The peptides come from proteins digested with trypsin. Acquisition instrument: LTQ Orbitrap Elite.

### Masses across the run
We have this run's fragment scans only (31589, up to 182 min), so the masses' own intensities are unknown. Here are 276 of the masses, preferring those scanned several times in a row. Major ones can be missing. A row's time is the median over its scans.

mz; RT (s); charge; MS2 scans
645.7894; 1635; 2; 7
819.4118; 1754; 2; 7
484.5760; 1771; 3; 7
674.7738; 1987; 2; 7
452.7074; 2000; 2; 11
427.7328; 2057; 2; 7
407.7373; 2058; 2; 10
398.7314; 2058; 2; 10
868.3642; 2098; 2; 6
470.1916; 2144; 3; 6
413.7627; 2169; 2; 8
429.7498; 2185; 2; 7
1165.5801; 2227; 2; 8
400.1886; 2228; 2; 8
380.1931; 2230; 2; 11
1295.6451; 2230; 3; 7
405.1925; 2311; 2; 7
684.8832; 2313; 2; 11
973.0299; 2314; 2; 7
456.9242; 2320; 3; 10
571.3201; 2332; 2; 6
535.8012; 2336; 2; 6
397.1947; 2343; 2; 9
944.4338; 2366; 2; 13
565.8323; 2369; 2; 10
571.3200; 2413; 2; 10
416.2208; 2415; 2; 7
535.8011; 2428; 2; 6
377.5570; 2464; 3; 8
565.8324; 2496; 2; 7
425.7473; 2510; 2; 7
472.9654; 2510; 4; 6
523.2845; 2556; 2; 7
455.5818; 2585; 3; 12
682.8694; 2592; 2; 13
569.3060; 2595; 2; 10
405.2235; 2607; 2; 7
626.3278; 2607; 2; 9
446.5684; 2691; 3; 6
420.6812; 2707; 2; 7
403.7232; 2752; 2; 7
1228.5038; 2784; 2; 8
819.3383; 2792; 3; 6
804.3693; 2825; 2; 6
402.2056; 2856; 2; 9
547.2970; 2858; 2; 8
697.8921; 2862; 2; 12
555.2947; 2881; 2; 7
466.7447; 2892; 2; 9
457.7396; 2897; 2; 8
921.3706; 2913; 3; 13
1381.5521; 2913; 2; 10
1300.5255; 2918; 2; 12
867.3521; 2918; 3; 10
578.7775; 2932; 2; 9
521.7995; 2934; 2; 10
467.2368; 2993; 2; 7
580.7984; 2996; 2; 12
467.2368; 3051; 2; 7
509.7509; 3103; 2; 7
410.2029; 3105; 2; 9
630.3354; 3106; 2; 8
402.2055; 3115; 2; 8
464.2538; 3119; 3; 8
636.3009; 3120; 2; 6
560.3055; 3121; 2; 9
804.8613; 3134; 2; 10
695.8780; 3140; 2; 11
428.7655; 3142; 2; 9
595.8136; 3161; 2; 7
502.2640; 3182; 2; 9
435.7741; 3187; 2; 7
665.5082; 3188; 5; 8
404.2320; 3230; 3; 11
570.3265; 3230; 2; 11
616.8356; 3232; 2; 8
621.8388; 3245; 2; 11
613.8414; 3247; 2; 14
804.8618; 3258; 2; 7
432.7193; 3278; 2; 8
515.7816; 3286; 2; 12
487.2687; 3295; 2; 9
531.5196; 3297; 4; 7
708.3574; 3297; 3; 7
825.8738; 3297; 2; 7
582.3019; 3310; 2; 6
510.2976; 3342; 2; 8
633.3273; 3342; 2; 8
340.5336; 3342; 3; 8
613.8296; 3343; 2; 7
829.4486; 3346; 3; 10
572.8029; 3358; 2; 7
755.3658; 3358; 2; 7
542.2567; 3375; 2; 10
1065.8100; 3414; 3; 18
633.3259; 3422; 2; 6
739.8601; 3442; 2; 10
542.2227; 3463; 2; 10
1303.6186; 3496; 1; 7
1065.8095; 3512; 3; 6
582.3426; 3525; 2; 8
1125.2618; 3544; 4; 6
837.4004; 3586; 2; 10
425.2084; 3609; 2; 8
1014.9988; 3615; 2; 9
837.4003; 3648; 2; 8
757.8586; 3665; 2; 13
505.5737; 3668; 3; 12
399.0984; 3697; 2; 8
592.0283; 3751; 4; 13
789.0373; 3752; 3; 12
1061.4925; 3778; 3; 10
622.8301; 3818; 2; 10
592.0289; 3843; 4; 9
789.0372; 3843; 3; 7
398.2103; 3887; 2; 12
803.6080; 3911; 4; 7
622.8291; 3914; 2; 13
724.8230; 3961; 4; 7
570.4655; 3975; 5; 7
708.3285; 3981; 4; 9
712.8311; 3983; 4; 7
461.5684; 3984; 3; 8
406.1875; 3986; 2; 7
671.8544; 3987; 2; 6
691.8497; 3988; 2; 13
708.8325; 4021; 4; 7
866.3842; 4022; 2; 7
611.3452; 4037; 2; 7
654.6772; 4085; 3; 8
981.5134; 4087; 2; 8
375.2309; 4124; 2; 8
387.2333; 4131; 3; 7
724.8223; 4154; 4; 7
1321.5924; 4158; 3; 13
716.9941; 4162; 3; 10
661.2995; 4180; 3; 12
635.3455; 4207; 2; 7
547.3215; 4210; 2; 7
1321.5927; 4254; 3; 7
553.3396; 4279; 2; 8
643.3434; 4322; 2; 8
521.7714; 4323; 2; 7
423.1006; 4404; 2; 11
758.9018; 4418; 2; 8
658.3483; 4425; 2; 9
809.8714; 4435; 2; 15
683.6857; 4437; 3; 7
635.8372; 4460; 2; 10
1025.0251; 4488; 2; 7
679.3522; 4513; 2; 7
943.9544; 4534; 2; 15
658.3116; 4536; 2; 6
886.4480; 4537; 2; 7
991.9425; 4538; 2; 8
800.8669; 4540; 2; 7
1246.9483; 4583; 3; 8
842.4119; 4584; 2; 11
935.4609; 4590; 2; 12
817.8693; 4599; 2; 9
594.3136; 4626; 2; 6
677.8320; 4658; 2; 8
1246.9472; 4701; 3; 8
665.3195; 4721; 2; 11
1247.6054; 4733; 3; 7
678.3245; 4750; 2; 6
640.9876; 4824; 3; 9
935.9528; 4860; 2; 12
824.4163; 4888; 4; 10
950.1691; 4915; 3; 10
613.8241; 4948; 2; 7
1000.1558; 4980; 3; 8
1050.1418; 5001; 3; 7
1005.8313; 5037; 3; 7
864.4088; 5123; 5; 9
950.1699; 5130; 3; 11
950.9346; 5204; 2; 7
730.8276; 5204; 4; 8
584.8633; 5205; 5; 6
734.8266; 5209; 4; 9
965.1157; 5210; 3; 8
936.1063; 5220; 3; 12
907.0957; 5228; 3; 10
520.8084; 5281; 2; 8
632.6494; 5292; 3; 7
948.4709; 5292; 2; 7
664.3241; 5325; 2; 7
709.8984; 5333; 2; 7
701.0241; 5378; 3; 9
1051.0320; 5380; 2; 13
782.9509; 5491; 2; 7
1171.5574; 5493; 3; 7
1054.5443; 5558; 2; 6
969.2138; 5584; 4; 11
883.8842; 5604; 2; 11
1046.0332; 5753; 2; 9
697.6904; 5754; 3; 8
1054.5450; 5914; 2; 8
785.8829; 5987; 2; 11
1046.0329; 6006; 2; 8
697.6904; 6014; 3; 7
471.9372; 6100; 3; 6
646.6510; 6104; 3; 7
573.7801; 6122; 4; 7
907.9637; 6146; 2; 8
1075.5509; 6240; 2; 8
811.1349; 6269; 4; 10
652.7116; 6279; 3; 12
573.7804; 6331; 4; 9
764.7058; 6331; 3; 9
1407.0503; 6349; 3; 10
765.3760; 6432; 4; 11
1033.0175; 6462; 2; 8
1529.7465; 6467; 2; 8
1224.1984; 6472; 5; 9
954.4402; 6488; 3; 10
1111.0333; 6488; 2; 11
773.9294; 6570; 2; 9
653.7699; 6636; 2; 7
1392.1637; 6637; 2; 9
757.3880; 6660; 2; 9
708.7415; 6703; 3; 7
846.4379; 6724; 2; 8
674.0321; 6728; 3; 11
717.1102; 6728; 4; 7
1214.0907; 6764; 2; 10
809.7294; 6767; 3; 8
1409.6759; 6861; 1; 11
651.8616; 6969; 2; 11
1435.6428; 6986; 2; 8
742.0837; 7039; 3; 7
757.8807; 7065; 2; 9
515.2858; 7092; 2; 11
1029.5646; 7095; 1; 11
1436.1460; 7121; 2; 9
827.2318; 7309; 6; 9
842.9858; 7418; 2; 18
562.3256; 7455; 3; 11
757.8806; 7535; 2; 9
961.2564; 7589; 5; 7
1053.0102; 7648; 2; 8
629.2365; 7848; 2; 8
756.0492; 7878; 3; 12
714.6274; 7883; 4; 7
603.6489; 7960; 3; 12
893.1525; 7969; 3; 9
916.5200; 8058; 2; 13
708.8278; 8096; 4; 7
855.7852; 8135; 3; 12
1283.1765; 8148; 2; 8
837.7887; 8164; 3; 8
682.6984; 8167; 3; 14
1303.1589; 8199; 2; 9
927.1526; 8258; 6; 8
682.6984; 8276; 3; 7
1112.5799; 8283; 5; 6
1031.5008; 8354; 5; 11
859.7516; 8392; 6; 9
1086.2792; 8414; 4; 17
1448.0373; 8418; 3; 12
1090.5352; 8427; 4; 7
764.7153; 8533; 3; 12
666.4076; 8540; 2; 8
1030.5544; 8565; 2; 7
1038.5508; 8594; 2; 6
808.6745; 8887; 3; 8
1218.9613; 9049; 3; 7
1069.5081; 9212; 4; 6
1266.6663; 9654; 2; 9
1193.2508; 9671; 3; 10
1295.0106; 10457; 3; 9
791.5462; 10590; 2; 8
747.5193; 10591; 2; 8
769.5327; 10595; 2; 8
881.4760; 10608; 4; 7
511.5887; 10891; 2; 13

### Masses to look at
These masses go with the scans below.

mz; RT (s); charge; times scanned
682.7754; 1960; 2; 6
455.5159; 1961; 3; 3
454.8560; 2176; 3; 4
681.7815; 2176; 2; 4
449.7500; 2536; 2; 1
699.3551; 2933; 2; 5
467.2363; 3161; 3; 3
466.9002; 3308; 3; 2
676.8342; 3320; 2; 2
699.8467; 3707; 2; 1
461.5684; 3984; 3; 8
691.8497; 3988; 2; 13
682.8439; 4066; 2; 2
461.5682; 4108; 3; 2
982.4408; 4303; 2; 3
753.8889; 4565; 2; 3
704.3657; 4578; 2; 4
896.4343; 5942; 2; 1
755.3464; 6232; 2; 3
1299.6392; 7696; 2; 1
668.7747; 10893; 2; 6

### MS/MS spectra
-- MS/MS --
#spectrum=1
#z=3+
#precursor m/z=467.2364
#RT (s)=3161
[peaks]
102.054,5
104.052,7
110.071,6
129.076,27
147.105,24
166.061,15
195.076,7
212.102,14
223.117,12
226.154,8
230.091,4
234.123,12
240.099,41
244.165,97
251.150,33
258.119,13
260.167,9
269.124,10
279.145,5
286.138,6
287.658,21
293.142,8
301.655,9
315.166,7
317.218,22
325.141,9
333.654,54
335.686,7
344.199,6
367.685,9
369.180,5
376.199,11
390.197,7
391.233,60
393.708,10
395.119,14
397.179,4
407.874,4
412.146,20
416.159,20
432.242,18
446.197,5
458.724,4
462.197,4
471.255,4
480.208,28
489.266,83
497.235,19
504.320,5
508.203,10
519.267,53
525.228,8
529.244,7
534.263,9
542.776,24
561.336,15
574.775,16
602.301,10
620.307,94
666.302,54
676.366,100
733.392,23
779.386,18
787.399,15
Putative IDs: no confident match

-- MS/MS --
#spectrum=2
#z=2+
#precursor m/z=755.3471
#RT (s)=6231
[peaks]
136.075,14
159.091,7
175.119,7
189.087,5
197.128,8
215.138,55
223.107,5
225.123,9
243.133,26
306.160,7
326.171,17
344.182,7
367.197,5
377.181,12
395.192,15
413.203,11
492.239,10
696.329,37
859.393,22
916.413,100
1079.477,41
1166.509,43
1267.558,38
Putative IDs:
* ELTSYGYGFWMR, very high, 99%
Fragment assignments: 175.119 y1 +R, 306.160 y2 +M, 492.239 y3 +W, 696.329 y5 +GF, 859.393 y6 +Y, 916.413 y7 +G, 1079.477 y8 +Y, 1166.509 y9 +S, 1267.558 y10 +T, 243.133 b2 +EL, 344.182 b3 +T, 225.123 b2-H2O, 326.171 b3-H2O, 413.203 b4-H2O, 215.138 a2, 189.087 internal TS, 136.075 imm. Y, 159.091 imm. W

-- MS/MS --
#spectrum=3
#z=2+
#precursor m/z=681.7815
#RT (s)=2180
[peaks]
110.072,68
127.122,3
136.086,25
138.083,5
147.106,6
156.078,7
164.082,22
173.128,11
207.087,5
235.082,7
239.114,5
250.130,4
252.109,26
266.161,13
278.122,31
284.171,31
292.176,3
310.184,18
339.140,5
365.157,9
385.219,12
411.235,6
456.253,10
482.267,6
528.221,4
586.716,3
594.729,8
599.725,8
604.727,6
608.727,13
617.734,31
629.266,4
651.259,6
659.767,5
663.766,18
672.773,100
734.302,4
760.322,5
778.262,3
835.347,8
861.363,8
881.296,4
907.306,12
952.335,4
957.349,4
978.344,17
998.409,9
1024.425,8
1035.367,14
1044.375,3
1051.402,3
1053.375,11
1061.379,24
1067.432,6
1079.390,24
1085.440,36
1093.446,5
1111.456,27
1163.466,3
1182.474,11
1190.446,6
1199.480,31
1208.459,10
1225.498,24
Putative IDs:
* [Delta:H(2)C(2)]-HNSYTC[Methylthio]EATHK, very low, 30%
Fragment assignments: 284.171 y2 +HK, 385.219 y3 +T, 456.253 y4 +A, 734.302 y6 +C[Methylthio]E, 835.347 y7 +T, 998.409 y8 +Y, 1085.440 y9 +S, 1199.480 y10 +N, 164.082 b1 +[Delta:H(2)C(2)]-H, 278.122 b2 +N, 365.157 b3 +S, 528.221 b4 +Y, 629.266 b5 +T, 778.262 b6 +C[Methylthio], 907.306 b7 +E, 978.344 b8 +A, 1079.390 b9 +T, 608.727 b10^2+ +H, 266.161 y2-H2O, 1067.432 y9-H2O, 1061.379 b9-H2O, 599.725 b10-H2O^2+, 136.086 a1, 250.130 a2, 1051.402 a9, 672.773 parent-H2O^2+, 239.114 internal TH, 110.072 imm. H

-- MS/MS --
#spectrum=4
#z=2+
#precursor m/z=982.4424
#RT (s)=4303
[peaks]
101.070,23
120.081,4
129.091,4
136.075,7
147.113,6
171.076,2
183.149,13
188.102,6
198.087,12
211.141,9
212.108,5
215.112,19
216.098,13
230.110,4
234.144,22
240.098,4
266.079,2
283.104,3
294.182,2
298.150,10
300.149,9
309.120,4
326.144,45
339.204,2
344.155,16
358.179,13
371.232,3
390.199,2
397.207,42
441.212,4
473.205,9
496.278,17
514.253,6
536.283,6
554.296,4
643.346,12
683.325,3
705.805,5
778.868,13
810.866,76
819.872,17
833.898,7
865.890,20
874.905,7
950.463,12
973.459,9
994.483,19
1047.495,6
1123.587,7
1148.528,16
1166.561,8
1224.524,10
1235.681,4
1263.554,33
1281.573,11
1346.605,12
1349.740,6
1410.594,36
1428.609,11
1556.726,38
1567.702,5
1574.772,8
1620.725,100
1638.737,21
Putative IDs:
* NTQPIM[Oxidation]DTD[Dehydrated]GSYFVYSK, moderate, 75%
* NTQPIM[Oxidation]DT[Dehydrated]DGSYFVYSK, very low, 10%
Fragment assignments for the first candidate: 147.113 y1 +K, 234.144 y2 +S, 397.207 y3 +Y, 496.278 y4 +V, 643.346 y5 +F, 950.463 y8 +GSY, 1047.495 y9 +D[Dehydrated], 1148.528 y10 +T, 1263.554 y11 +D, 1410.594 y12 +M[Oxidation], 705.805 y12^2+, 1620.725 y14 +PI, 810.866 y14^2+, 874.905 y15^2+ +Q, 216.098 b2 +NT, 344.155 b3 +Q, 441.212 b4 +P, 554.296 b5 +I, 1567.702 b14, 1556.726 y14-CH4SO, 778.868 y14-CH4SO^2+, 865.890 y15-H2O^2+, 198.087 b2-H2O, 326.144 b3-H2O, 536.283 b5-H2O, 683.325 b6-H2O, 188.102 a2, 339.204 internal QPI, 358.179 internal PIM[Oxidation], 473.205 internal PIM[Oxidation]D, 101.070 imm. Q, 120.081 imm. F, 136.075 imm. Y

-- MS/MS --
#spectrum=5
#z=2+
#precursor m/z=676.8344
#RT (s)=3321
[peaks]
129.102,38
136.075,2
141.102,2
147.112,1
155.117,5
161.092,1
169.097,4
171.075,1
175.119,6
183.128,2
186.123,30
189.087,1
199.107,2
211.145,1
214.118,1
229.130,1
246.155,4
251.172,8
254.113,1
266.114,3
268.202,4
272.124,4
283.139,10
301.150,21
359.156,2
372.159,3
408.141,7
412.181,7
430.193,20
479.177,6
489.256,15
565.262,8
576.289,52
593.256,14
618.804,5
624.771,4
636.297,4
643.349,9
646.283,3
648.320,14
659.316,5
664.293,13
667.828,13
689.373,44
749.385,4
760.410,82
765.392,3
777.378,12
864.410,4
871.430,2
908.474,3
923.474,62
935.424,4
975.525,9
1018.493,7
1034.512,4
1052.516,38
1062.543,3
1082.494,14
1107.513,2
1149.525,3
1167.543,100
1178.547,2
Putative IDs:
* GKDEYAISGWAR, very high, 99%
Fragment assignments: 175.119 y1 +R, 246.155 y2 +A, 489.256 y4 +GW, 576.289 y5 +S, 689.373 y6 +I, 760.410 y7 +A, 923.474 y8 +Y, 1052.516 y9 +E, 1167.543 y10 +D, 648.320 y11^2+ +K, 186.123 b2 +GK, 301.150 b3 +D, 430.193 b4 +E, 593.256 b5 +Y, 664.293 b6 +A, 777.378 b7 +I, 864.410 b8 +S, 1107.513 b10 +GW, 1178.547 b11 +A, 229.130 y2-NH3, 1034.512 y9-H2O, 1149.525 y10-H2O, 169.097 b2-NH3, 283.139 b3-H2O, 412.181 b4-H2O, 646.283 b6-H2O, 565.262 a5, 636.297 a6, 749.385 a7, 667.828 parent-H2O^2+, 408.141 internal DEY, 479.177 internal DEYA, 136.075 imm. Y

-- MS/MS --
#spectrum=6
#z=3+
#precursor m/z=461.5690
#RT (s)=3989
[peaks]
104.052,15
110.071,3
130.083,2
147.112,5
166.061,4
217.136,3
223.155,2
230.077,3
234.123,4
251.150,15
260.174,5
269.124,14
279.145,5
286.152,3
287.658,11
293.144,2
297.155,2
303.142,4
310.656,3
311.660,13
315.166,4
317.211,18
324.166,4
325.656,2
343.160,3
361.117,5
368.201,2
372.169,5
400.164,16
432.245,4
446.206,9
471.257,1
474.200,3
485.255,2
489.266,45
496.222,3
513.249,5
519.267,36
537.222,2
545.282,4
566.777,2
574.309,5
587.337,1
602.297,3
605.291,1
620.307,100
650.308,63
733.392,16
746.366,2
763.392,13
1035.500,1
Putative IDs:
* IHPGNMLMGN[Deamidated]GLK, high, 95%
Fragment assignments: 147.112 y1 +K, 432.245 y4 +N[Deamidated]GL, 489.266 y5 +G, 620.307 y6 +M, 310.656 y6^2+, 733.392 y7 +L, 1035.500 y10 +GNM, 566.777 y11^2+ +P, 251.150 b2 +IH, 519.267 b5 +PGN, 650.308 b6 +M, 325.656 b6^2+, 763.392 b7 +L, 746.366 b7-NH3, 223.155 a2, 230.077 internal GN[Deamidated]G, 269.124 internal PGN, 343.160 internal GN[Deamidated]GL, 361.117 internal MGN[Deamidated]G, 400.164 internal PGNM, 513.249 internal PGNML, 104.052 imm. M, 110.071 imm. H

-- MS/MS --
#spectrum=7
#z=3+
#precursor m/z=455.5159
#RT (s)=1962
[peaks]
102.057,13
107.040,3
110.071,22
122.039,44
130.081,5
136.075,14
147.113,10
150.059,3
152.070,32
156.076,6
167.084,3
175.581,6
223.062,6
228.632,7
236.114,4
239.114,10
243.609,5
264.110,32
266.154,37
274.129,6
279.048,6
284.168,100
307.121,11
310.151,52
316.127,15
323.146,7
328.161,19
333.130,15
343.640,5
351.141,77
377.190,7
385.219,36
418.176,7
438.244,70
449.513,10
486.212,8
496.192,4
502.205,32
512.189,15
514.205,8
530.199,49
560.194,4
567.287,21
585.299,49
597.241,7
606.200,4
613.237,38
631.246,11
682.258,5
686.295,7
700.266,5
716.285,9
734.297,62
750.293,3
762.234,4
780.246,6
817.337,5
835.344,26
Putative IDs:
* [Formyl]-HNSYTC[Methylthio]EATHK, high, 90%
Fragment assignments: 147.113 y1 +K, 284.168 y2 +H, 385.219 y3 +T, 228.632 y4^2+ +A, 585.299 y5 +E, 734.297 y6 +C[Methylthio], 835.344 y7 +T, 418.176 y7^2+, 530.199 b4, 631.246 b5 +T, 316.127 b5^2+, 780.246 b6 +C[Methylthio], 438.244 y4-H2O, 567.287 y5-H2O, 716.285 y6-H2O, 817.337 y7-H2O, 512.189 b4-H2O, 613.237 b5-H2O, 307.121 b5-H2O^2+, 762.234 b6-H2O, 502.205 a4, 449.513 parent-H2O^3+, 239.114 internal TH, 279.048 internal C[Methylthio]E, 310.151 internal ATH, 110.071 imm. H, 136.075 imm. Y

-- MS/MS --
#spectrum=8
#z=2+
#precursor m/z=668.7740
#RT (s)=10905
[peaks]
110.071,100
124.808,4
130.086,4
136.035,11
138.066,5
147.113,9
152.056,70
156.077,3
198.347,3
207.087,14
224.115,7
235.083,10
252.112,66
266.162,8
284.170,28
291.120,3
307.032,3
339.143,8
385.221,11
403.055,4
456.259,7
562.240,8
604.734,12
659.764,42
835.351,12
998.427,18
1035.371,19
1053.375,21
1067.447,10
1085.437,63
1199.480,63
Relative to scan 7, the neutral mass is about 27.99 Da lighter. The peaks in common include that scan's y1, y2, y3 and y7.
Putative IDs:
* HNSYTC[Methylthio]EATHK, very high, 99%
Fragment assignments: 147.113 y1 +K, 284.170 y2 +H, 385.221 y3 +T, 456.259 y4 +A, 835.351 y7 +TC[Methylthio]E, 998.427 y8 +Y, 1085.437 y9 +S, 1199.480 y10 +N, 252.112 b2 +HN, 339.143 b3 +S, 1053.375 b9, 130.086 y1-NH3, 266.162 y2-H2O, 1067.447 y9-H2O, 235.083 b2-NH3, 1035.371 b9-H2O, 224.115 a2, 659.764 parent-H2O^2+, 110.071 imm. H

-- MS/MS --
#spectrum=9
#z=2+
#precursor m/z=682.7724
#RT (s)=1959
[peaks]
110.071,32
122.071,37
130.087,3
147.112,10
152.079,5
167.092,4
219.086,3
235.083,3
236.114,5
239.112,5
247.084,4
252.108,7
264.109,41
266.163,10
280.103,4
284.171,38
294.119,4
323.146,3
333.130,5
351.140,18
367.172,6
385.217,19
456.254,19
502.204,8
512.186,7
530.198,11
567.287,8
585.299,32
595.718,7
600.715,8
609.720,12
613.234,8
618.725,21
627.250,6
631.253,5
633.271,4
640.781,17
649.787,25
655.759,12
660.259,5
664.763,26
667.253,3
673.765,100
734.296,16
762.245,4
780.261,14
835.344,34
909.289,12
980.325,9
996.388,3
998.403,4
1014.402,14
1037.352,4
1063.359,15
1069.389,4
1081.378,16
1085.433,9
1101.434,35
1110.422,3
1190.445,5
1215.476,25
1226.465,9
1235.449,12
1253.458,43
Same neutral mass as scan 7, at another charge and at about the same time. The peaks in common include scan 7's b4, b5, y1, y2, y3, y5, y6 and y7.
Putative IDs:
* [Formyl]-HNSYTC[Methylthio]EATHK, high, 85%
Fragment assignments: 147.112 y1 +K, 284.171 y2 +H, 385.217 y3 +T, 456.254 y4 +A, 585.299 y5 +E, 734.296 y6 +C[Methylthio], 835.344 y7 +T, 998.403 y8 +Y, 1085.433 y9 +S, 280.103 b2 +[Formyl]-HN, 530.198 b4 +SY, 631.253 b5 +T, 909.289 b7 +C[Methylthio]E, 980.325 b8 +A, 1081.378 b9 +T, 609.720 b10^2+ +H, 130.087 y1-NH3, 266.163 y2-H2O, 567.287 y5-H2O, 512.186 b4-H2O, 613.234 b5-H2O, 762.245 b6-H2O, 1063.359 b9-H2O, 600.715 b10-H2O^2+, 252.108 a2, 502.204 a4, 673.765 parent-H2O^2+, 239.112 internal TH, 110.071 imm. H

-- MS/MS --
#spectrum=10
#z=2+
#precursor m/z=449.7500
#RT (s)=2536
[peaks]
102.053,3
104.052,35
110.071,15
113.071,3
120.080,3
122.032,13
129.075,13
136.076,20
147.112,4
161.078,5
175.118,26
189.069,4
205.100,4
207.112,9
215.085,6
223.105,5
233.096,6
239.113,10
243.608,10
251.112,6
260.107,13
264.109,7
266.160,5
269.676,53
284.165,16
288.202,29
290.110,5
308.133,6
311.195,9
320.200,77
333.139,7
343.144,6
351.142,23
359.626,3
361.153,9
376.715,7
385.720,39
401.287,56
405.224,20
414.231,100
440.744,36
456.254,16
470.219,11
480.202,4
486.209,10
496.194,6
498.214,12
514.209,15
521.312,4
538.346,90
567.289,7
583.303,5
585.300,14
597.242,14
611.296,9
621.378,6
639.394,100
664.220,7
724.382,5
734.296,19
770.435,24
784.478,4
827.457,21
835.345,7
Putative IDs:
* AGMTHILR, very high, 99%
Fragment assignments: 175.118 y1 +R, 288.202 y2 +L, 401.287 y3 +I, 538.346 y4 +H, 269.676 y4^2+, 639.394 y5 +T, 320.200 y5^2+, 770.435 y6 +M, 385.720 y6^2+, 827.457 y7 +G, 414.231 y7^2+, 260.107 b3 +AGM, 361.153 b4 +T, 498.214 b5 +H, 611.296 b6 +I, 724.382 b7 +L, 621.378 y5-H2O, 311.195 y5-H2O^2+, 376.715 y6-H2O^2+, 405.224 y7-H2O^2+, 343.144 b4-H2O, 480.202 b5-H2O, 470.219 a5, 583.303 a6, 440.744 parent-H2O^2+, 189.069 internal GM, 205.100 internal MT-CO, 215.085 internal MT-H2O, 233.096 internal MT, 239.113 internal TH, 104.052 imm. M, 110.071 imm. H

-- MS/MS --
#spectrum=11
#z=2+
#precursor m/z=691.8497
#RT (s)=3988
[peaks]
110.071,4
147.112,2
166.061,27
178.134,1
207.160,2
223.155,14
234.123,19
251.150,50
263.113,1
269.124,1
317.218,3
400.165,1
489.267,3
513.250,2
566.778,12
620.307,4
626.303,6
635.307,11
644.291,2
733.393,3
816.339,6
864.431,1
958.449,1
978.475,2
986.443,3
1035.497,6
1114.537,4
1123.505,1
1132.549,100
The same neutral mass as scan 6, in a different charge state and at about the same time. Recurring here: scan 6's b2, y1, y5, y6, y7, y10 and y11^2+.
Putative IDs:
* IHPGNMLMGN[Deamidated]GLK, high, 95%
Fragment assignments: 147.112 y1 +K, 317.218 y3 +GL, 489.267 y5 +GN[Deamidated], 620.307 y6 +M, 733.393 y7 +L, 864.431 y8 +M, 978.475 y9 +N, 1035.497 y10 +G, 1132.549 y11 +P, 566.778 y11^2+, 635.307 y12^2+ +H, 251.150 b2 +IH, 1123.505 b11, 223.155 a2, 269.124 internal PGN, 400.165 internal PGNM, 513.250 internal PGNML, 644.291 internal PGNMLM, 110.071 imm. H

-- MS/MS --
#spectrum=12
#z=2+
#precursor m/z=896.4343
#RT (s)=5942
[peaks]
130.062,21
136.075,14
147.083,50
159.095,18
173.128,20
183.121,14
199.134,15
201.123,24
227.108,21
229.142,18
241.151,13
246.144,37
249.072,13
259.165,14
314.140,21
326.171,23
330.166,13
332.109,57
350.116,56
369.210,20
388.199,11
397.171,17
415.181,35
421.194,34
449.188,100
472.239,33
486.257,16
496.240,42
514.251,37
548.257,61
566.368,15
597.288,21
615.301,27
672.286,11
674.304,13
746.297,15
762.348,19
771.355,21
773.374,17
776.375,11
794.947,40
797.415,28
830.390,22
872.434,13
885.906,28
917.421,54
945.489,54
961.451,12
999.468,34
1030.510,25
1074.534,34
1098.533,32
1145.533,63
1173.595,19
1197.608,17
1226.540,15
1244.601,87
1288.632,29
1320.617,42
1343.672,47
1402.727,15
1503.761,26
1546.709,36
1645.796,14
Putative IDs:
* VTC[Methylthio]VVVDISKDDPEVQ, high, 90%
Fragment assignments: 246.144 y2 +VQ, 472.239 y4 +PE, 830.390 y7 +KDD, 917.421 y8 +S, 1030.510 y9 +I, 1145.533 y10 +D, 1244.601 y11 +V, 1343.672 y12 +V, 201.123 b2 +VT, 350.116 b3 +C[Methylthio], 449.188 b4 +V, 548.257 b5 +V, 762.348 b7 +VD, 1320.617 b12, 1546.709 b14 +PE, 1645.796 b15 +V, 332.109 b3-H2O, 173.128 a2, 421.194 a4, 249.072 internal C[Methylthio]V, 326.171 internal PEV

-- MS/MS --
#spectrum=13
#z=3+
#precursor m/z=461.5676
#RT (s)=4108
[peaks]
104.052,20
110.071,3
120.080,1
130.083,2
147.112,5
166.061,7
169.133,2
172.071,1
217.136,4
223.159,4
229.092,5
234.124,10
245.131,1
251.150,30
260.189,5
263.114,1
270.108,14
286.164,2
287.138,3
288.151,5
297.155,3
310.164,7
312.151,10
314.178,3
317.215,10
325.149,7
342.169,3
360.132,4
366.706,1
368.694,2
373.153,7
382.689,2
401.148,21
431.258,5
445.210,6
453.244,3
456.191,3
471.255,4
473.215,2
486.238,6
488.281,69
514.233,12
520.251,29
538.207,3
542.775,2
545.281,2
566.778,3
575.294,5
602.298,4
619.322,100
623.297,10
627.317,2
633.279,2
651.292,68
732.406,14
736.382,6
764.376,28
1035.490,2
The same neutral mass as scan 11, in a different charge state, but 2 min later. A modification may sit on another residue here, which would move the fragments between the two sites. The peaks in common include scan 11's b2, y1, y3, y10 and y11^2+.
Putative IDs:
* IHPGN[Deamidated]MLMGNGLK, very high, 98%
Fragment assignments: 147.112 y1 +K, 317.215 y3 +GL, 431.258 y4 +N, 488.281 y5 +G, 619.322 y6 +M, 310.164 y6^2+, 732.406 y7 +L, 366.706 y7^2+, 1035.490 y10 +GN[Deamidated]M, 566.778 y11^2+ +P, 251.150 b2 +IH, 520.251 b5 +PGN[Deamidated], 651.292 b6 +M, 764.376 b7 +L, 382.689 b7^2+, 471.255 y5-NH3, 602.298 y6-NH3, 633.279 b6-H2O, 623.297 a6, 736.382 a7, 172.071 internal GN, 217.136 internal ML-CO, 229.092 internal GNG, 245.131 internal ML, 270.108 internal PGN[Deamidated], 360.132 internal MGNG, 401.148 internal PGN[Deamidated]M, 514.233 internal PGN[Deamidated]ML, 104.052 imm. M, 110.071 imm. H

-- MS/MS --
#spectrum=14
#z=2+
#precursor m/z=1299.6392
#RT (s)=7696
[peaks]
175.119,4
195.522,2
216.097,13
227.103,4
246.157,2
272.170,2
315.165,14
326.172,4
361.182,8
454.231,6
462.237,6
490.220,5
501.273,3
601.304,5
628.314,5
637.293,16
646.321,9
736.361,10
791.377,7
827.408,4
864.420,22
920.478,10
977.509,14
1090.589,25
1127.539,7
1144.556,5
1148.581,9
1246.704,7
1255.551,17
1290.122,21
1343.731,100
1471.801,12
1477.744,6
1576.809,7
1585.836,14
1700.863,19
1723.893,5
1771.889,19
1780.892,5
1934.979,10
Putative IDs:
* SQVFTTYADNQPGVLIQVFEGER, very high, 99%
Fragment assignments: 175.119 y1 +R, 361.182 y3 +GE, 490.220 y4 +E, 637.293 y5 +F, 736.361 y6 +V, 864.420 y7 +Q, 977.509 y8 +I, 1090.589 y9 +L, 1343.731 y12 +PGV, 1471.801 y13 +Q, 1585.836 y14 +N, 1700.863 y15 +D, 1771.889 y16 +A, 1934.979 y17 +Y, 216.097 b2 +SQ, 315.165 b3 +V, 462.237 b4 +F, 827.408 b7 +TTY, 1255.551 b11, 646.321 b6-H2O

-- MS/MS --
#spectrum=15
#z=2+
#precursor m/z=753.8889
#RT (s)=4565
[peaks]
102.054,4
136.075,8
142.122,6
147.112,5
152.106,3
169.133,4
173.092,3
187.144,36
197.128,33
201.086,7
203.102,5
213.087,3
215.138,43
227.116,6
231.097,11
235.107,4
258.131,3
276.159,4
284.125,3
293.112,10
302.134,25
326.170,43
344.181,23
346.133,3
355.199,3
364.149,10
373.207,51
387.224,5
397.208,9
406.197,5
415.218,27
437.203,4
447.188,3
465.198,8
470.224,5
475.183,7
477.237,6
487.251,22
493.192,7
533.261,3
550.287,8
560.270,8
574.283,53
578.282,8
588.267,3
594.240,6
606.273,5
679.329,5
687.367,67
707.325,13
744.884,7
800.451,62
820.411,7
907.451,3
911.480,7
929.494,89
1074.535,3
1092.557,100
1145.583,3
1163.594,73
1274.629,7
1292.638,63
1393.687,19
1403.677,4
Putative IDs:
* LTEAYEILSNPEK, very high, 99%
Fragment assignments: 147.112 y1 +K, 373.207 y3 +PE, 487.251 y4 +N, 574.283 y5 +S, 687.367 y6 +L, 800.451 y7 +I, 929.494 y8 +E, 1092.557 y9 +Y, 1163.594 y10 +A, 1292.638 y11 +E, 1393.687 y12 +T, 215.138 b2 +LT, 344.181 b3 +E, 415.218 b4 +A, 578.282 b5 +Y, 707.325 b6 +E, 820.411 b7 +I, 355.199 y3-H2O, 470.224 y4-NH3, 911.480 y8-H2O, 1145.583 y10-H2O, 1274.629 y11-H2O, 197.128 b2-H2O, 326.170 b3-H2O, 397.208 b4-H2O, 560.270 b5-H2O, 187.144 a2, 387.224 a4, 550.287 a5, 679.329 a6, 744.884 parent-H2O^2+, 173.092 internal EA-CO, 201.086 internal EA, 203.102 internal TE-CO, 213.087 internal TE-H2O, 231.097 internal TE, 235.107 internal AY, 284.125 internal TEA-H2O, 293.112 internal YE, 302.134 internal TEA, 364.149 internal EAY, 406.197 internal YEI, 465.198 internal TEAY, 477.237 internal AYEI, 493.192 internal EAYE, 102.054 imm. E, 136.075 imm. Y

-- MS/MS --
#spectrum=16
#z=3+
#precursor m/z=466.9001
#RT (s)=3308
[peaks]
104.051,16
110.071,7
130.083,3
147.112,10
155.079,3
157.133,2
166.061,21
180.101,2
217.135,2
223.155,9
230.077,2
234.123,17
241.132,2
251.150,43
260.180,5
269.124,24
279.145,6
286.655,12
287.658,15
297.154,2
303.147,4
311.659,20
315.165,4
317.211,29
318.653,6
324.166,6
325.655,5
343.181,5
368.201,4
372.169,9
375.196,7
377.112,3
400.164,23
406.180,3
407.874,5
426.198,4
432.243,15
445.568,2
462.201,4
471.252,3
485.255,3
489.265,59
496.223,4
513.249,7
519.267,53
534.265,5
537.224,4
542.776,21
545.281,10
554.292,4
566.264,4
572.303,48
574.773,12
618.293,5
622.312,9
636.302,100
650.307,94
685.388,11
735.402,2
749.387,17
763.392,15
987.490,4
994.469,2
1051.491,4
Compared with scan 6, this peptide measures about 15.99 Da heavier. Shared peaks include that scan's b2, b5, b6, b6^2+, b7, y1, y4 and y5. Moved by the same mass, divided by the ion's charge: scan 6's y6 to 636.302, y6^2+ to 318.653, y7 to 749.387, y10 to 1051.491, y11^2+ to 574.773.
Putative IDs:
* IHPGNMLM[Oxidation]GN[Deamidated]GLK, very high, 98%
Fragment assignments: 147.112 y1 +K, 432.243 y4 +N[Deamidated]GL, 489.265 y5 +G, 636.302 y6 +M[Oxidation], 318.653 y6^2+, 749.387 y7 +L, 375.196 y7^2+, 994.469 y9 +NM, 1051.491 y10 +G, 574.773 y11^2+ +P, 251.150 b2 +IH, 519.267 b5 +PGN, 650.307 b6 +M, 325.655 b6^2+, 763.392 b7 +L, 572.303 y6-CH4SO, 286.655 y6-CH4SO^2+, 685.388 y7-CH4SO, 987.490 y10-CH4SO, 542.776 y11-CH4SO^2+, 566.264 y11-NH3^2+, 223.155 a2, 622.312 a6, 445.568 parent-CH4SO^3+, 155.079 internal PG, 230.077 internal GN[Deamidated]G, 269.124 internal PGN, 377.112 internal M[Oxidation]GN[Deamidated]G, 400.164 internal PGNM, 406.180 internal HPGN, 513.249 internal PGNML, 104.051 imm. M, 110.071 imm. H

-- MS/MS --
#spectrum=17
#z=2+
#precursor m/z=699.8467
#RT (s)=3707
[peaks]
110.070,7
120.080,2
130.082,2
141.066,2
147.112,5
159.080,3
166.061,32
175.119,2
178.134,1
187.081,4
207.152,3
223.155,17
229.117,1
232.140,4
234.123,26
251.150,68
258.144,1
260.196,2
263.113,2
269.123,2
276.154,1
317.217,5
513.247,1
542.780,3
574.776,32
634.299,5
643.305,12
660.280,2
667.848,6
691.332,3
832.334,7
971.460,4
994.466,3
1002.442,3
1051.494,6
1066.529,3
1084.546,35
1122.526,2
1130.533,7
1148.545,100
Same neutral mass as scan 16, in a different charge state, but 7 min later. A modification may sit on another residue here, which would move the fragments between the two sites. Recurring here: scan 16's b2, y1, y9, y10 and y11^2+.
Putative IDs:
* IHPGNM[Oxidation]LMGN[Deamidated]GLK, moderate, 75%
* IHPGN[Deamidated]MLM[Oxidation]GNGLK, very low, 10%
* IHPGN[Deamidated]M[Oxidation]LMGNGLK, very low, 10%
Fragment assignments for the first candidate: 147.112 y1 +K, 260.196 y2 +L, 317.217 y3 +G, 994.466 y9, 1051.494 y10 +G, 1148.545 y11 +P, 574.776 y11^2+, 643.305 y12^2+ +H, 251.150 b2 +IH, 1084.546 y11-CH4SO, 223.155 a2, 667.848 parent-CH4SO^2+, 691.332 parent-NH3^2+, 269.123 internal PGN, 660.280 internal PGNM[Oxidation]LM, 110.070 imm. H

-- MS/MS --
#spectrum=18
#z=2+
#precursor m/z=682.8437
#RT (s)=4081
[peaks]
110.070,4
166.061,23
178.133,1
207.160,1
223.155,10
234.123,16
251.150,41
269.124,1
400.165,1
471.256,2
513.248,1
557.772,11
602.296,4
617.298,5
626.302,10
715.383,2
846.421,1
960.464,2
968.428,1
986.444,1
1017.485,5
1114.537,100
Relative to scan 13, this peptide measures about 18.01 Da lighter. Shared peaks include that scan's b2. Shifted by that mass, divided by the ion's charge: scan 13's y10 to 1017.485, y11^2+ to 557.772.
Putative IDs:
* IHPGNMLMGN[Ammonia-loss]GLK, moderate, 70%
Fragment assignments: 471.256 y5, 602.296 y6 +M, 715.383 y7 +L, 846.421 y8 +M, 960.464 y9 +N, 1017.485 y10 +G, 1114.537 y11 +P, 557.772 y11^2+, 626.302 y12^2+ +H, 251.150 b2 +IH, 223.155 a2, 269.124 internal PGN, 400.165 internal PGNM, 513.248 internal PGNML, 110.070 imm. H

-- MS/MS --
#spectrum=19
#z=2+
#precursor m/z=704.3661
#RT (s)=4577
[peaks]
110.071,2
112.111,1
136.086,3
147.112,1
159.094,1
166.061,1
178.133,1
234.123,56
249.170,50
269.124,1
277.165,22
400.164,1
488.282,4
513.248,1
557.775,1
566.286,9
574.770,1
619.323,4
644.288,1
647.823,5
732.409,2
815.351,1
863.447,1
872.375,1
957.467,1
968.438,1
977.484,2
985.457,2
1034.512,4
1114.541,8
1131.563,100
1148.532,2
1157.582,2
Compared with scan 13, the neutral mass is about 25.04 Da heavier. Recurring here: that scan's y1, y5, y6 and y7.
Putative IDs:
* [Delta:H(2)C(2)]-IHPGNMLMGNGLK, low, 55%
Fragment assignments: 147.112 y1 +K, 488.282 y5, 619.323 y6 +M, 732.409 y7 +L, 863.447 y8 +M, 1034.512 y10 +GN, 1131.563 y11 +P, 566.286 y11^2+, 277.165 b2 +[Delta:H(2)C(2)]-IH, 1148.532 b11, 574.770 b11^2+, 1114.541 y11-NH3, 557.775 y11-NH3^2+, 112.111 a1, 249.170 a2, 269.124 internal PGN, 400.164 internal PGNM, 513.248 internal PGNML, 644.288 internal PGNMLM, 110.071 imm. H

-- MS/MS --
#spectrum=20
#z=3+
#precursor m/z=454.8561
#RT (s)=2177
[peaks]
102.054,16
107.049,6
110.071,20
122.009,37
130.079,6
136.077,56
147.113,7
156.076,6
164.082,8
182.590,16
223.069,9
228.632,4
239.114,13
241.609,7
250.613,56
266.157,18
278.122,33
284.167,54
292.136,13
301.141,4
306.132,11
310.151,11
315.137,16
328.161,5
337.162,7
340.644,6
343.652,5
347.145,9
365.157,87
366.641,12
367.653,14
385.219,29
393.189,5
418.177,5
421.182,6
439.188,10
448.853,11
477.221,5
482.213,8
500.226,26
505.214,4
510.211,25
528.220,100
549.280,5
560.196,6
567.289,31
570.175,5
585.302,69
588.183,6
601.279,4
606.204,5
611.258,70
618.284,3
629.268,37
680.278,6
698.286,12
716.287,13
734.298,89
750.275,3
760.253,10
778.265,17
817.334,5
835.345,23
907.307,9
Relative to scan 8, the neutral mass is about 26.01 Da heavier. The peaks in common include scan 8's y1, y3 and y7. Shifted by that mass: that scan's b2 to 278.122, b3 to 365.157.
Putative IDs:
* [Delta:H(2)C(2)]-HNSYTC[Methylthio]EATHK, high, 90%
Fragment assignments: 147.113 y1 +K, 385.219 y3 +TH, 228.632 y4^2+ +A, 585.302 y5 +E, 734.298 y6 +C[Methylthio], 367.653 y6^2+, 835.345 y7 +T, 418.177 y7^2+, 164.082 b1 +[Delta:H(2)C(2)]-H, 278.122 b2 +N, 365.157 b3 +S, 528.220 b4 +Y, 629.268 b5 +T, 315.137 b5^2+, 778.265 b6 +C[Methylthio], 907.307 b7 +E, 567.289 y5-H2O, 716.287 y6-H2O, 817.334 y7-H2O, 347.145 b3-H2O, 510.211 b4-H2O, 611.258 b5-H2O, 306.132 b5-H2O^2+, 760.253 b6-H2O, 337.162 a3, 500.226 a4, 750.275 a6, 448.853 parent-H2O^3+, 239.114 internal TH, 310.151 internal ATH, 102.054 imm. E, 110.071 imm. H, 136.077 imm. Y

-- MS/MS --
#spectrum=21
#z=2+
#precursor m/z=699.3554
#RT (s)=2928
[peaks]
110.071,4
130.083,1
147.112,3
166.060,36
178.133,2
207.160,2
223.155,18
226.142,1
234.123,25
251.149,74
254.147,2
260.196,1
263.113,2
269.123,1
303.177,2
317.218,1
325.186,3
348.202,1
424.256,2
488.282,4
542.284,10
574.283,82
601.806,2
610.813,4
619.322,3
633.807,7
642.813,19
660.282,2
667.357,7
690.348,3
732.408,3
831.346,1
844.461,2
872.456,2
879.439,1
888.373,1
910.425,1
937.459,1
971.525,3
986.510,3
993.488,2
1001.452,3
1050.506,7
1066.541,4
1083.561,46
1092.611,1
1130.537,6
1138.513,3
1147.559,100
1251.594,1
Relative to scan 16, the neutral mass is about 0.98 Da lighter. Shared peaks include that scan's b2 and y1. Shifted by that mass, divided by the ion's charge: scan 16's y5 to 488.282, y9 to 993.488, y10 to 1050.506, y11^2+ to 574.283.
Putative IDs:
* IHPGNM[Oxidation]LMGNGLK, very high, 99%
Fragment assignments: 147.112 y1 +K, 260.196 y2 +L, 317.218 y3 +G, 488.282 y5 +GN, 619.322 y6 +M, 732.408 y7 +L, 879.439 y8 +M[Oxidation], 993.488 y9 +N, 1050.506 y10 +G, 1147.559 y11 +P, 574.283 y11^2+, 642.813 y12^2+ +H, 251.149 b2 +IH, 348.202 b3 +P, 910.425 b8, 1138.513 b11 +GNG, 1251.594 b12 +L, 986.510 y10-CH4SO, 1083.561 y11-CH4SO, 1130.537 y11-NH3, 542.284 y11-CH4SO^2+, 610.813 y12-CH4SO^2+, 223.155 a2, 667.357 parent-CH4SO^2+, 690.348 parent-H2O^2+, 269.123 internal PGN, 660.282 internal PGNM[Oxidation]LM, 110.071 imm. H

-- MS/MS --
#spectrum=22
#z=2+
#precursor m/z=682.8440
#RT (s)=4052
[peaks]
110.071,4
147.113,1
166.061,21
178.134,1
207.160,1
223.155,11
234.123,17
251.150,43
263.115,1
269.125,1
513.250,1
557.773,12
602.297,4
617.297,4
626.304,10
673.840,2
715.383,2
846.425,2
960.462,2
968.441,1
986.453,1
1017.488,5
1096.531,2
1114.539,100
Compared with scan 13, this peptide measures about 18.01 Da lighter. The peaks in common include that scan's b2 and y1. Moved by the same mass, divided by the ion's charge: that scan's y10 to 1017.488, y11^2+ to 557.773.
Putative IDs:
* IHPGNMLMGN[Ammonia-loss]GLK, moderate, 70%
Fragment assignments: 147.113 y1 +K, 602.297 y6, 715.383 y7 +L, 846.425 y8 +M, 960.462 y9 +N, 1017.488 y10 +G, 1114.539 y11 +P, 557.773 y11^2+, 626.304 y12^2+ +H, 251.150 b2 +IH, 223.155 a2, 673.840 parent-H2O^2+, 269.125 internal PGN, 513.250 internal PGNML, 110.071 imm. H

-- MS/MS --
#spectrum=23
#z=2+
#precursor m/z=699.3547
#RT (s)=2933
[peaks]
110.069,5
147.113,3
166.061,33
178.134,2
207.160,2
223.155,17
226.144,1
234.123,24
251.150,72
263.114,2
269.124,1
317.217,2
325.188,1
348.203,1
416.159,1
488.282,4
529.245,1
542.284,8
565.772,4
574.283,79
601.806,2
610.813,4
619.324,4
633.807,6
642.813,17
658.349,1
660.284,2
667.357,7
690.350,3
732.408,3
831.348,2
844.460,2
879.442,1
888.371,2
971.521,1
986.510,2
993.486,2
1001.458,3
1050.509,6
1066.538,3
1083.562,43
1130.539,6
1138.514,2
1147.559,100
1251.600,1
Same precursor as scan 21 and at about the same time. Shared peaks include that scan's y6, y7, y8, y9, y10, y11, y11^2+ and y12^2+.
Putative IDs:
* IHPGNM[Oxidation]LMGNGLK, very high, 99%
Fragment assignments: 147.113 y1 +K, 317.217 y3 +GL, 488.282 y5 +GN, 619.324 y6 +M, 732.408 y7 +L, 879.442 y8 +M[Oxidation], 993.486 y9 +N, 1050.509 y10 +G, 1147.559 y11 +P, 574.283 y11^2+, 642.813 y12^2+ +H, 251.150 b2 +IH, 348.203 b3 +P, 1138.514 b11, 1251.600 b12 +L, 986.510 y10-CH4SO, 1083.562 y11-CH4SO, 1130.539 y11-NH3, 542.284 y11-CH4SO^2+, 565.772 y11-NH3^2+, 610.813 y12-CH4SO^2+, 223.155 a2, 667.357 parent-CH4SO^2+, 690.350 parent-H2O^2+, 269.124 internal PGN, 416.159 internal PGNM[Oxidation], 529.245 internal PGNM[Oxidation]L, 660.284 internal PGNM[Oxidation]LM

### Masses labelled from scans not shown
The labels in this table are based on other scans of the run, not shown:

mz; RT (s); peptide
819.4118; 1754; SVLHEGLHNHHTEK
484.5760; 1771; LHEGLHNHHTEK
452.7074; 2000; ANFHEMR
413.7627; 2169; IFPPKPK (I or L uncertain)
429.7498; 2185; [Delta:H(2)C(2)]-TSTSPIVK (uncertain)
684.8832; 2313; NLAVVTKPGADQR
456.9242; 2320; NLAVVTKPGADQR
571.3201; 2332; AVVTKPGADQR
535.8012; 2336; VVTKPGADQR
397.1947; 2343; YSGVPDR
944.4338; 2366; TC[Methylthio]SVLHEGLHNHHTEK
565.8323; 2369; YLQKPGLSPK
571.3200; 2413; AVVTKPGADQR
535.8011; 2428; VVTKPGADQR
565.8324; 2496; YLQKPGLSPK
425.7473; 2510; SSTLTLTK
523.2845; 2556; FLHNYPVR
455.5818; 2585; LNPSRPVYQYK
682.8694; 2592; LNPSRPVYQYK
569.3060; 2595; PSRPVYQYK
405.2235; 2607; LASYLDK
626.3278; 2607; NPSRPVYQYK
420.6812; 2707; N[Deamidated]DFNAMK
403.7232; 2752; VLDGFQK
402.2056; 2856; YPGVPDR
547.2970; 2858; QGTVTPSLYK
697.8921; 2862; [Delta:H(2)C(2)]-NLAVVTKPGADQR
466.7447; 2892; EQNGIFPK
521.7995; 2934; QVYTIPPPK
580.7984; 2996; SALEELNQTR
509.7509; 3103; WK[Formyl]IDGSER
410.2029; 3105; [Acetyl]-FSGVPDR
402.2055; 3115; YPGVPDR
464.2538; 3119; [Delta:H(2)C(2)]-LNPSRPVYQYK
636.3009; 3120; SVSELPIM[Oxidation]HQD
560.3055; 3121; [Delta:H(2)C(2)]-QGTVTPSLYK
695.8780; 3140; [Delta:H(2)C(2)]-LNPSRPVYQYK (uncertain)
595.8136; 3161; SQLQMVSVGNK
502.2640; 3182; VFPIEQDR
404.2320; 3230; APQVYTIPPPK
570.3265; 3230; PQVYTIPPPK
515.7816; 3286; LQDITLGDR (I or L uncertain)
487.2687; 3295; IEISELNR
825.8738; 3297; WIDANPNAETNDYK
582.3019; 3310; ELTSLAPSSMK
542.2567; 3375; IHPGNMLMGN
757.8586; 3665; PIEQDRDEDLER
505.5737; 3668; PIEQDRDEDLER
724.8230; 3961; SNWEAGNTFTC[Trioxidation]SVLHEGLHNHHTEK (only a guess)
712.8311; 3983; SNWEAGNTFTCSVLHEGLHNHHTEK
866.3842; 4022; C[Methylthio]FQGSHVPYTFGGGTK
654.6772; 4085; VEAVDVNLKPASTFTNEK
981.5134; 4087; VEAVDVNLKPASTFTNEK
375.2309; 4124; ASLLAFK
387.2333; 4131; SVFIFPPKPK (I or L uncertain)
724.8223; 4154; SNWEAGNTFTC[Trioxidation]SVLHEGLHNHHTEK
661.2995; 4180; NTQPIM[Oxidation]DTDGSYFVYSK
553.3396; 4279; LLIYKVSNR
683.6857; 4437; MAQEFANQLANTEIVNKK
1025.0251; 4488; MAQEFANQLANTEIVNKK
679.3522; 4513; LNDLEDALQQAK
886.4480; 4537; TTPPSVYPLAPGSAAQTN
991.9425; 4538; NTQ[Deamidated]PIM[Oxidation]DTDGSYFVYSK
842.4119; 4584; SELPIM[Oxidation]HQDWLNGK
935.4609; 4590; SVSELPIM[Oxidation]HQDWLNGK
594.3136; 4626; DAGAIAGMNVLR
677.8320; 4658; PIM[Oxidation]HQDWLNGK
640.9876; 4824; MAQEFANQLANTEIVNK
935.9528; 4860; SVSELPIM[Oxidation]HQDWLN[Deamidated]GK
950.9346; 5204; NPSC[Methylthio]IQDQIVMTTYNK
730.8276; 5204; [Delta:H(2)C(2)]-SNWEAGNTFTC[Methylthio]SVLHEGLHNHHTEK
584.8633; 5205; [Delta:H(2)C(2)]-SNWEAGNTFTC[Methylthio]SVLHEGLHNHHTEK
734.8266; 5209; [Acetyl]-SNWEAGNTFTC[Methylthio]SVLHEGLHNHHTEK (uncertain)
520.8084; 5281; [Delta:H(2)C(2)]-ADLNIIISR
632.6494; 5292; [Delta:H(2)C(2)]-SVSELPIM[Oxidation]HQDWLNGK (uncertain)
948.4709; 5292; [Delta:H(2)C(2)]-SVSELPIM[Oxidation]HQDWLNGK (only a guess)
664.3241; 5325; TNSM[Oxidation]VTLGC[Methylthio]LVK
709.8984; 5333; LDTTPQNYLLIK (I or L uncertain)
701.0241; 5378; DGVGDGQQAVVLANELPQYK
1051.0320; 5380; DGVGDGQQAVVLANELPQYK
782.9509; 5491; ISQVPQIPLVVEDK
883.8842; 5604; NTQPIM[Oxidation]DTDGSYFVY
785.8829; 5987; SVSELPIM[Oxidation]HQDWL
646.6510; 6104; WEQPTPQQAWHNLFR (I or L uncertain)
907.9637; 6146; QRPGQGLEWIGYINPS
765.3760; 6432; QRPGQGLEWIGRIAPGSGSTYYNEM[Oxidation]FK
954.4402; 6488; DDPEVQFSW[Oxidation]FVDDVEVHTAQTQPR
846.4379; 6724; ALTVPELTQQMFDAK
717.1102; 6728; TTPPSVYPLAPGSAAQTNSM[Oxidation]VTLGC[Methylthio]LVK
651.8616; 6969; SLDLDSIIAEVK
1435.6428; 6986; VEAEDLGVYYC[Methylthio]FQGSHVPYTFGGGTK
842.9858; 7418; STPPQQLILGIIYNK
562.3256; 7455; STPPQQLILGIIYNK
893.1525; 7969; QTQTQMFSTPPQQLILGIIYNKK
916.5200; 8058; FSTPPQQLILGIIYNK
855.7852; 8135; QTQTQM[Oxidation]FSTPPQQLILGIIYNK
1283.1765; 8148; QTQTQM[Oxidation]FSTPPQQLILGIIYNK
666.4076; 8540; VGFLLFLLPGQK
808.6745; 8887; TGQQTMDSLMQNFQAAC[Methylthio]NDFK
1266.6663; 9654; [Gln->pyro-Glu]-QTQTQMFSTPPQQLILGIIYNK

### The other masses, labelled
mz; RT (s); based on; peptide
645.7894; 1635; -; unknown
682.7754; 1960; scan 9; [Formyl]-HNSYTC[Methylthio]EATHK
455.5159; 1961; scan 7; [Formyl]-HNSYTC[Methylthio]EATHK
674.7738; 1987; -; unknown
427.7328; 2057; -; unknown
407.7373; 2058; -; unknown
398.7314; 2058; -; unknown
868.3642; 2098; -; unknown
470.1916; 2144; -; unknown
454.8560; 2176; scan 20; [Delta:H(2)C(2)]-HNSYTC[Methylthio]EATHK
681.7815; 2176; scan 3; [Delta:H(2)C(2)]-HNSYTC[Methylthio]EATHK (only a guess)
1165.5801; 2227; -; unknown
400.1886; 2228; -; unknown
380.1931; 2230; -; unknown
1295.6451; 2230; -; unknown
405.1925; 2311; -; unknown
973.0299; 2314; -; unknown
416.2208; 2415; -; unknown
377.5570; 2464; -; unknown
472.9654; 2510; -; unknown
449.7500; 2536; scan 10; AGMTHILR
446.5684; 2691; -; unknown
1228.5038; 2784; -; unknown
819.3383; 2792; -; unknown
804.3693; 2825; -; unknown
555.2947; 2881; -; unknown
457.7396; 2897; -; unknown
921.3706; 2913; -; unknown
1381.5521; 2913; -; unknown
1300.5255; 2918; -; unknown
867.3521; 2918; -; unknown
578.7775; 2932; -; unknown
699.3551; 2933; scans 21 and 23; IHPGNM[Oxidation]LMGNGLK
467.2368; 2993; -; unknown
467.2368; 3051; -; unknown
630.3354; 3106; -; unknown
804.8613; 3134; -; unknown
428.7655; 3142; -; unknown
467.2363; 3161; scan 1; unknown
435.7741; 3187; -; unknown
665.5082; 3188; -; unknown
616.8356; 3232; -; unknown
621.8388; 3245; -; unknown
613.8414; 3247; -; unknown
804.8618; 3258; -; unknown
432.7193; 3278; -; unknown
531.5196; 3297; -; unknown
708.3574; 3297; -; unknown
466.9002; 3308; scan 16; IHPGNMLM[Oxidation]GN[Deamidated]GLK
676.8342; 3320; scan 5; GKDEYAISGWAR
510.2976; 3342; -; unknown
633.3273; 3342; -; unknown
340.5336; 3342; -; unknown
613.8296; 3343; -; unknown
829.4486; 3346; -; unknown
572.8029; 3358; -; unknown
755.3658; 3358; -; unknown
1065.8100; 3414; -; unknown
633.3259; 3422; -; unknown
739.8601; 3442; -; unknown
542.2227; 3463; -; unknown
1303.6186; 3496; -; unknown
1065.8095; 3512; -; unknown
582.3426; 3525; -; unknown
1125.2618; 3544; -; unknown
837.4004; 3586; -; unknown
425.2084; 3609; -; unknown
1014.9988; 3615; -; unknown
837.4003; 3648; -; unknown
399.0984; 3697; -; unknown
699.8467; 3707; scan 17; IHPGNM[Oxidation]LMGN[Deamidated]GLK (site uncertain)
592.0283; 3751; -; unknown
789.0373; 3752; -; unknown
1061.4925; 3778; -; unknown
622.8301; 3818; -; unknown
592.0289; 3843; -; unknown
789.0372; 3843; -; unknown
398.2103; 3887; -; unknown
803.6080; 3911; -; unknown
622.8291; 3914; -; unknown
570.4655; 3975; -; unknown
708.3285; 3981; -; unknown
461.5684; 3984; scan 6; IHPGNMLMGN[Deamidated]GLK
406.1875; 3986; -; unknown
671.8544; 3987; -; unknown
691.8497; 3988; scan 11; IHPGNMLMGN[Deamidated]GLK
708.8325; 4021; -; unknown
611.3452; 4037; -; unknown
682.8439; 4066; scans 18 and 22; IHPGNMLMGN[Ammonia-loss]GLK (uncertain)
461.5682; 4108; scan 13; IHPGN[Deamidated]MLMGNGLK
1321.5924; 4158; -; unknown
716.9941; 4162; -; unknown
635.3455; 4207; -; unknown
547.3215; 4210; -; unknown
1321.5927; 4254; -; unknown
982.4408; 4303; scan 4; NTQPIM[Oxidation]DTD[Dehydrated]GSYFVYSK (site uncertain)
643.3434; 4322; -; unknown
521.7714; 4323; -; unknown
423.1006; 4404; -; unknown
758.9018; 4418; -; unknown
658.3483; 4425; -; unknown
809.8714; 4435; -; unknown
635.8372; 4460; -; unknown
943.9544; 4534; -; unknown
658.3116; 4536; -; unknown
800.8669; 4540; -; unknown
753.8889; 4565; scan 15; LTEAYEILSNPEK
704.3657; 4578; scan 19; [Delta:H(2)C(2)]-IHPGNMLMGNGLK (uncertain)
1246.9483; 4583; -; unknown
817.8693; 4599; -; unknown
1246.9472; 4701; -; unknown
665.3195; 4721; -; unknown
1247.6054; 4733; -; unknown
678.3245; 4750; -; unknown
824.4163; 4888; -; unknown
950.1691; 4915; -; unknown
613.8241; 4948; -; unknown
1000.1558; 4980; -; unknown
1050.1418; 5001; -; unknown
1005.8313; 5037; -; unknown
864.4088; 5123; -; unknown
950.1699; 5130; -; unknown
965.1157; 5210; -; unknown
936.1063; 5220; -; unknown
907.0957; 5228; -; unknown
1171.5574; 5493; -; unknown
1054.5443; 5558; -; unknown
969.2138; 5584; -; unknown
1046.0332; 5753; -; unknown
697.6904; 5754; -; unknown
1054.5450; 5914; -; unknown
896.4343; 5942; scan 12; VTC[Methylthio]VVVDISKDDPEVQ
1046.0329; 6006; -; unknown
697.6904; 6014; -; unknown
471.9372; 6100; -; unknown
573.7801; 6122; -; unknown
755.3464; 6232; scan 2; ELTSYGYGFWMR
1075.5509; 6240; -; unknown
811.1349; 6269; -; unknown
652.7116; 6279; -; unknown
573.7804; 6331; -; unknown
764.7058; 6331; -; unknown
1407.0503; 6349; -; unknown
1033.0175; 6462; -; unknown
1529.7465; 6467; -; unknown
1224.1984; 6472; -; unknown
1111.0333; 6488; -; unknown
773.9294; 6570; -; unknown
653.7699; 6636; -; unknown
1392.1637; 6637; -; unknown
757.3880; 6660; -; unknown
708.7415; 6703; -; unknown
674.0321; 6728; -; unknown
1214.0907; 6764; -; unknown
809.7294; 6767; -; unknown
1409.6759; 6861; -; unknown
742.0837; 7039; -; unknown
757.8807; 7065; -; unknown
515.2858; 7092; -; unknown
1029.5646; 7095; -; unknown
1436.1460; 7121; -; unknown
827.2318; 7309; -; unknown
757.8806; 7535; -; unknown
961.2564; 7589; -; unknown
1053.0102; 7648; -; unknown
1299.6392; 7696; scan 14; SQVFTTYADNQPGVLIQVFEGER
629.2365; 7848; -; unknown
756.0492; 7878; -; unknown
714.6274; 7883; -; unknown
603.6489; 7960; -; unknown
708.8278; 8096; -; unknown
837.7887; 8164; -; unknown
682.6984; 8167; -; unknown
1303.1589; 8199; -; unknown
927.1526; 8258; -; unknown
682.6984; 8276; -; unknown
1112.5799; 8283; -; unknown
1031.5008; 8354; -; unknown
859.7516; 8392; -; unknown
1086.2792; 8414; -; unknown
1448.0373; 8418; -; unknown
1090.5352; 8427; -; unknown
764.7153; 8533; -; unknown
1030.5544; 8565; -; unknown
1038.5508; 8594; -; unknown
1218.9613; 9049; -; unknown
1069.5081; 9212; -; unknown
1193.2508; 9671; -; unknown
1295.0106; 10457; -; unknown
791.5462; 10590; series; likely an ethoxylated polymer, one of a series with steps of C2H4O
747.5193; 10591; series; likely an ethoxylated polymer, one of a series with steps of C2H4O
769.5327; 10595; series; likely an ethoxylated polymer, one of a series with steps of C2H4O
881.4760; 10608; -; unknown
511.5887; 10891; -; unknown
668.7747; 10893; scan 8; HNSYTC[Methylthio]EATHK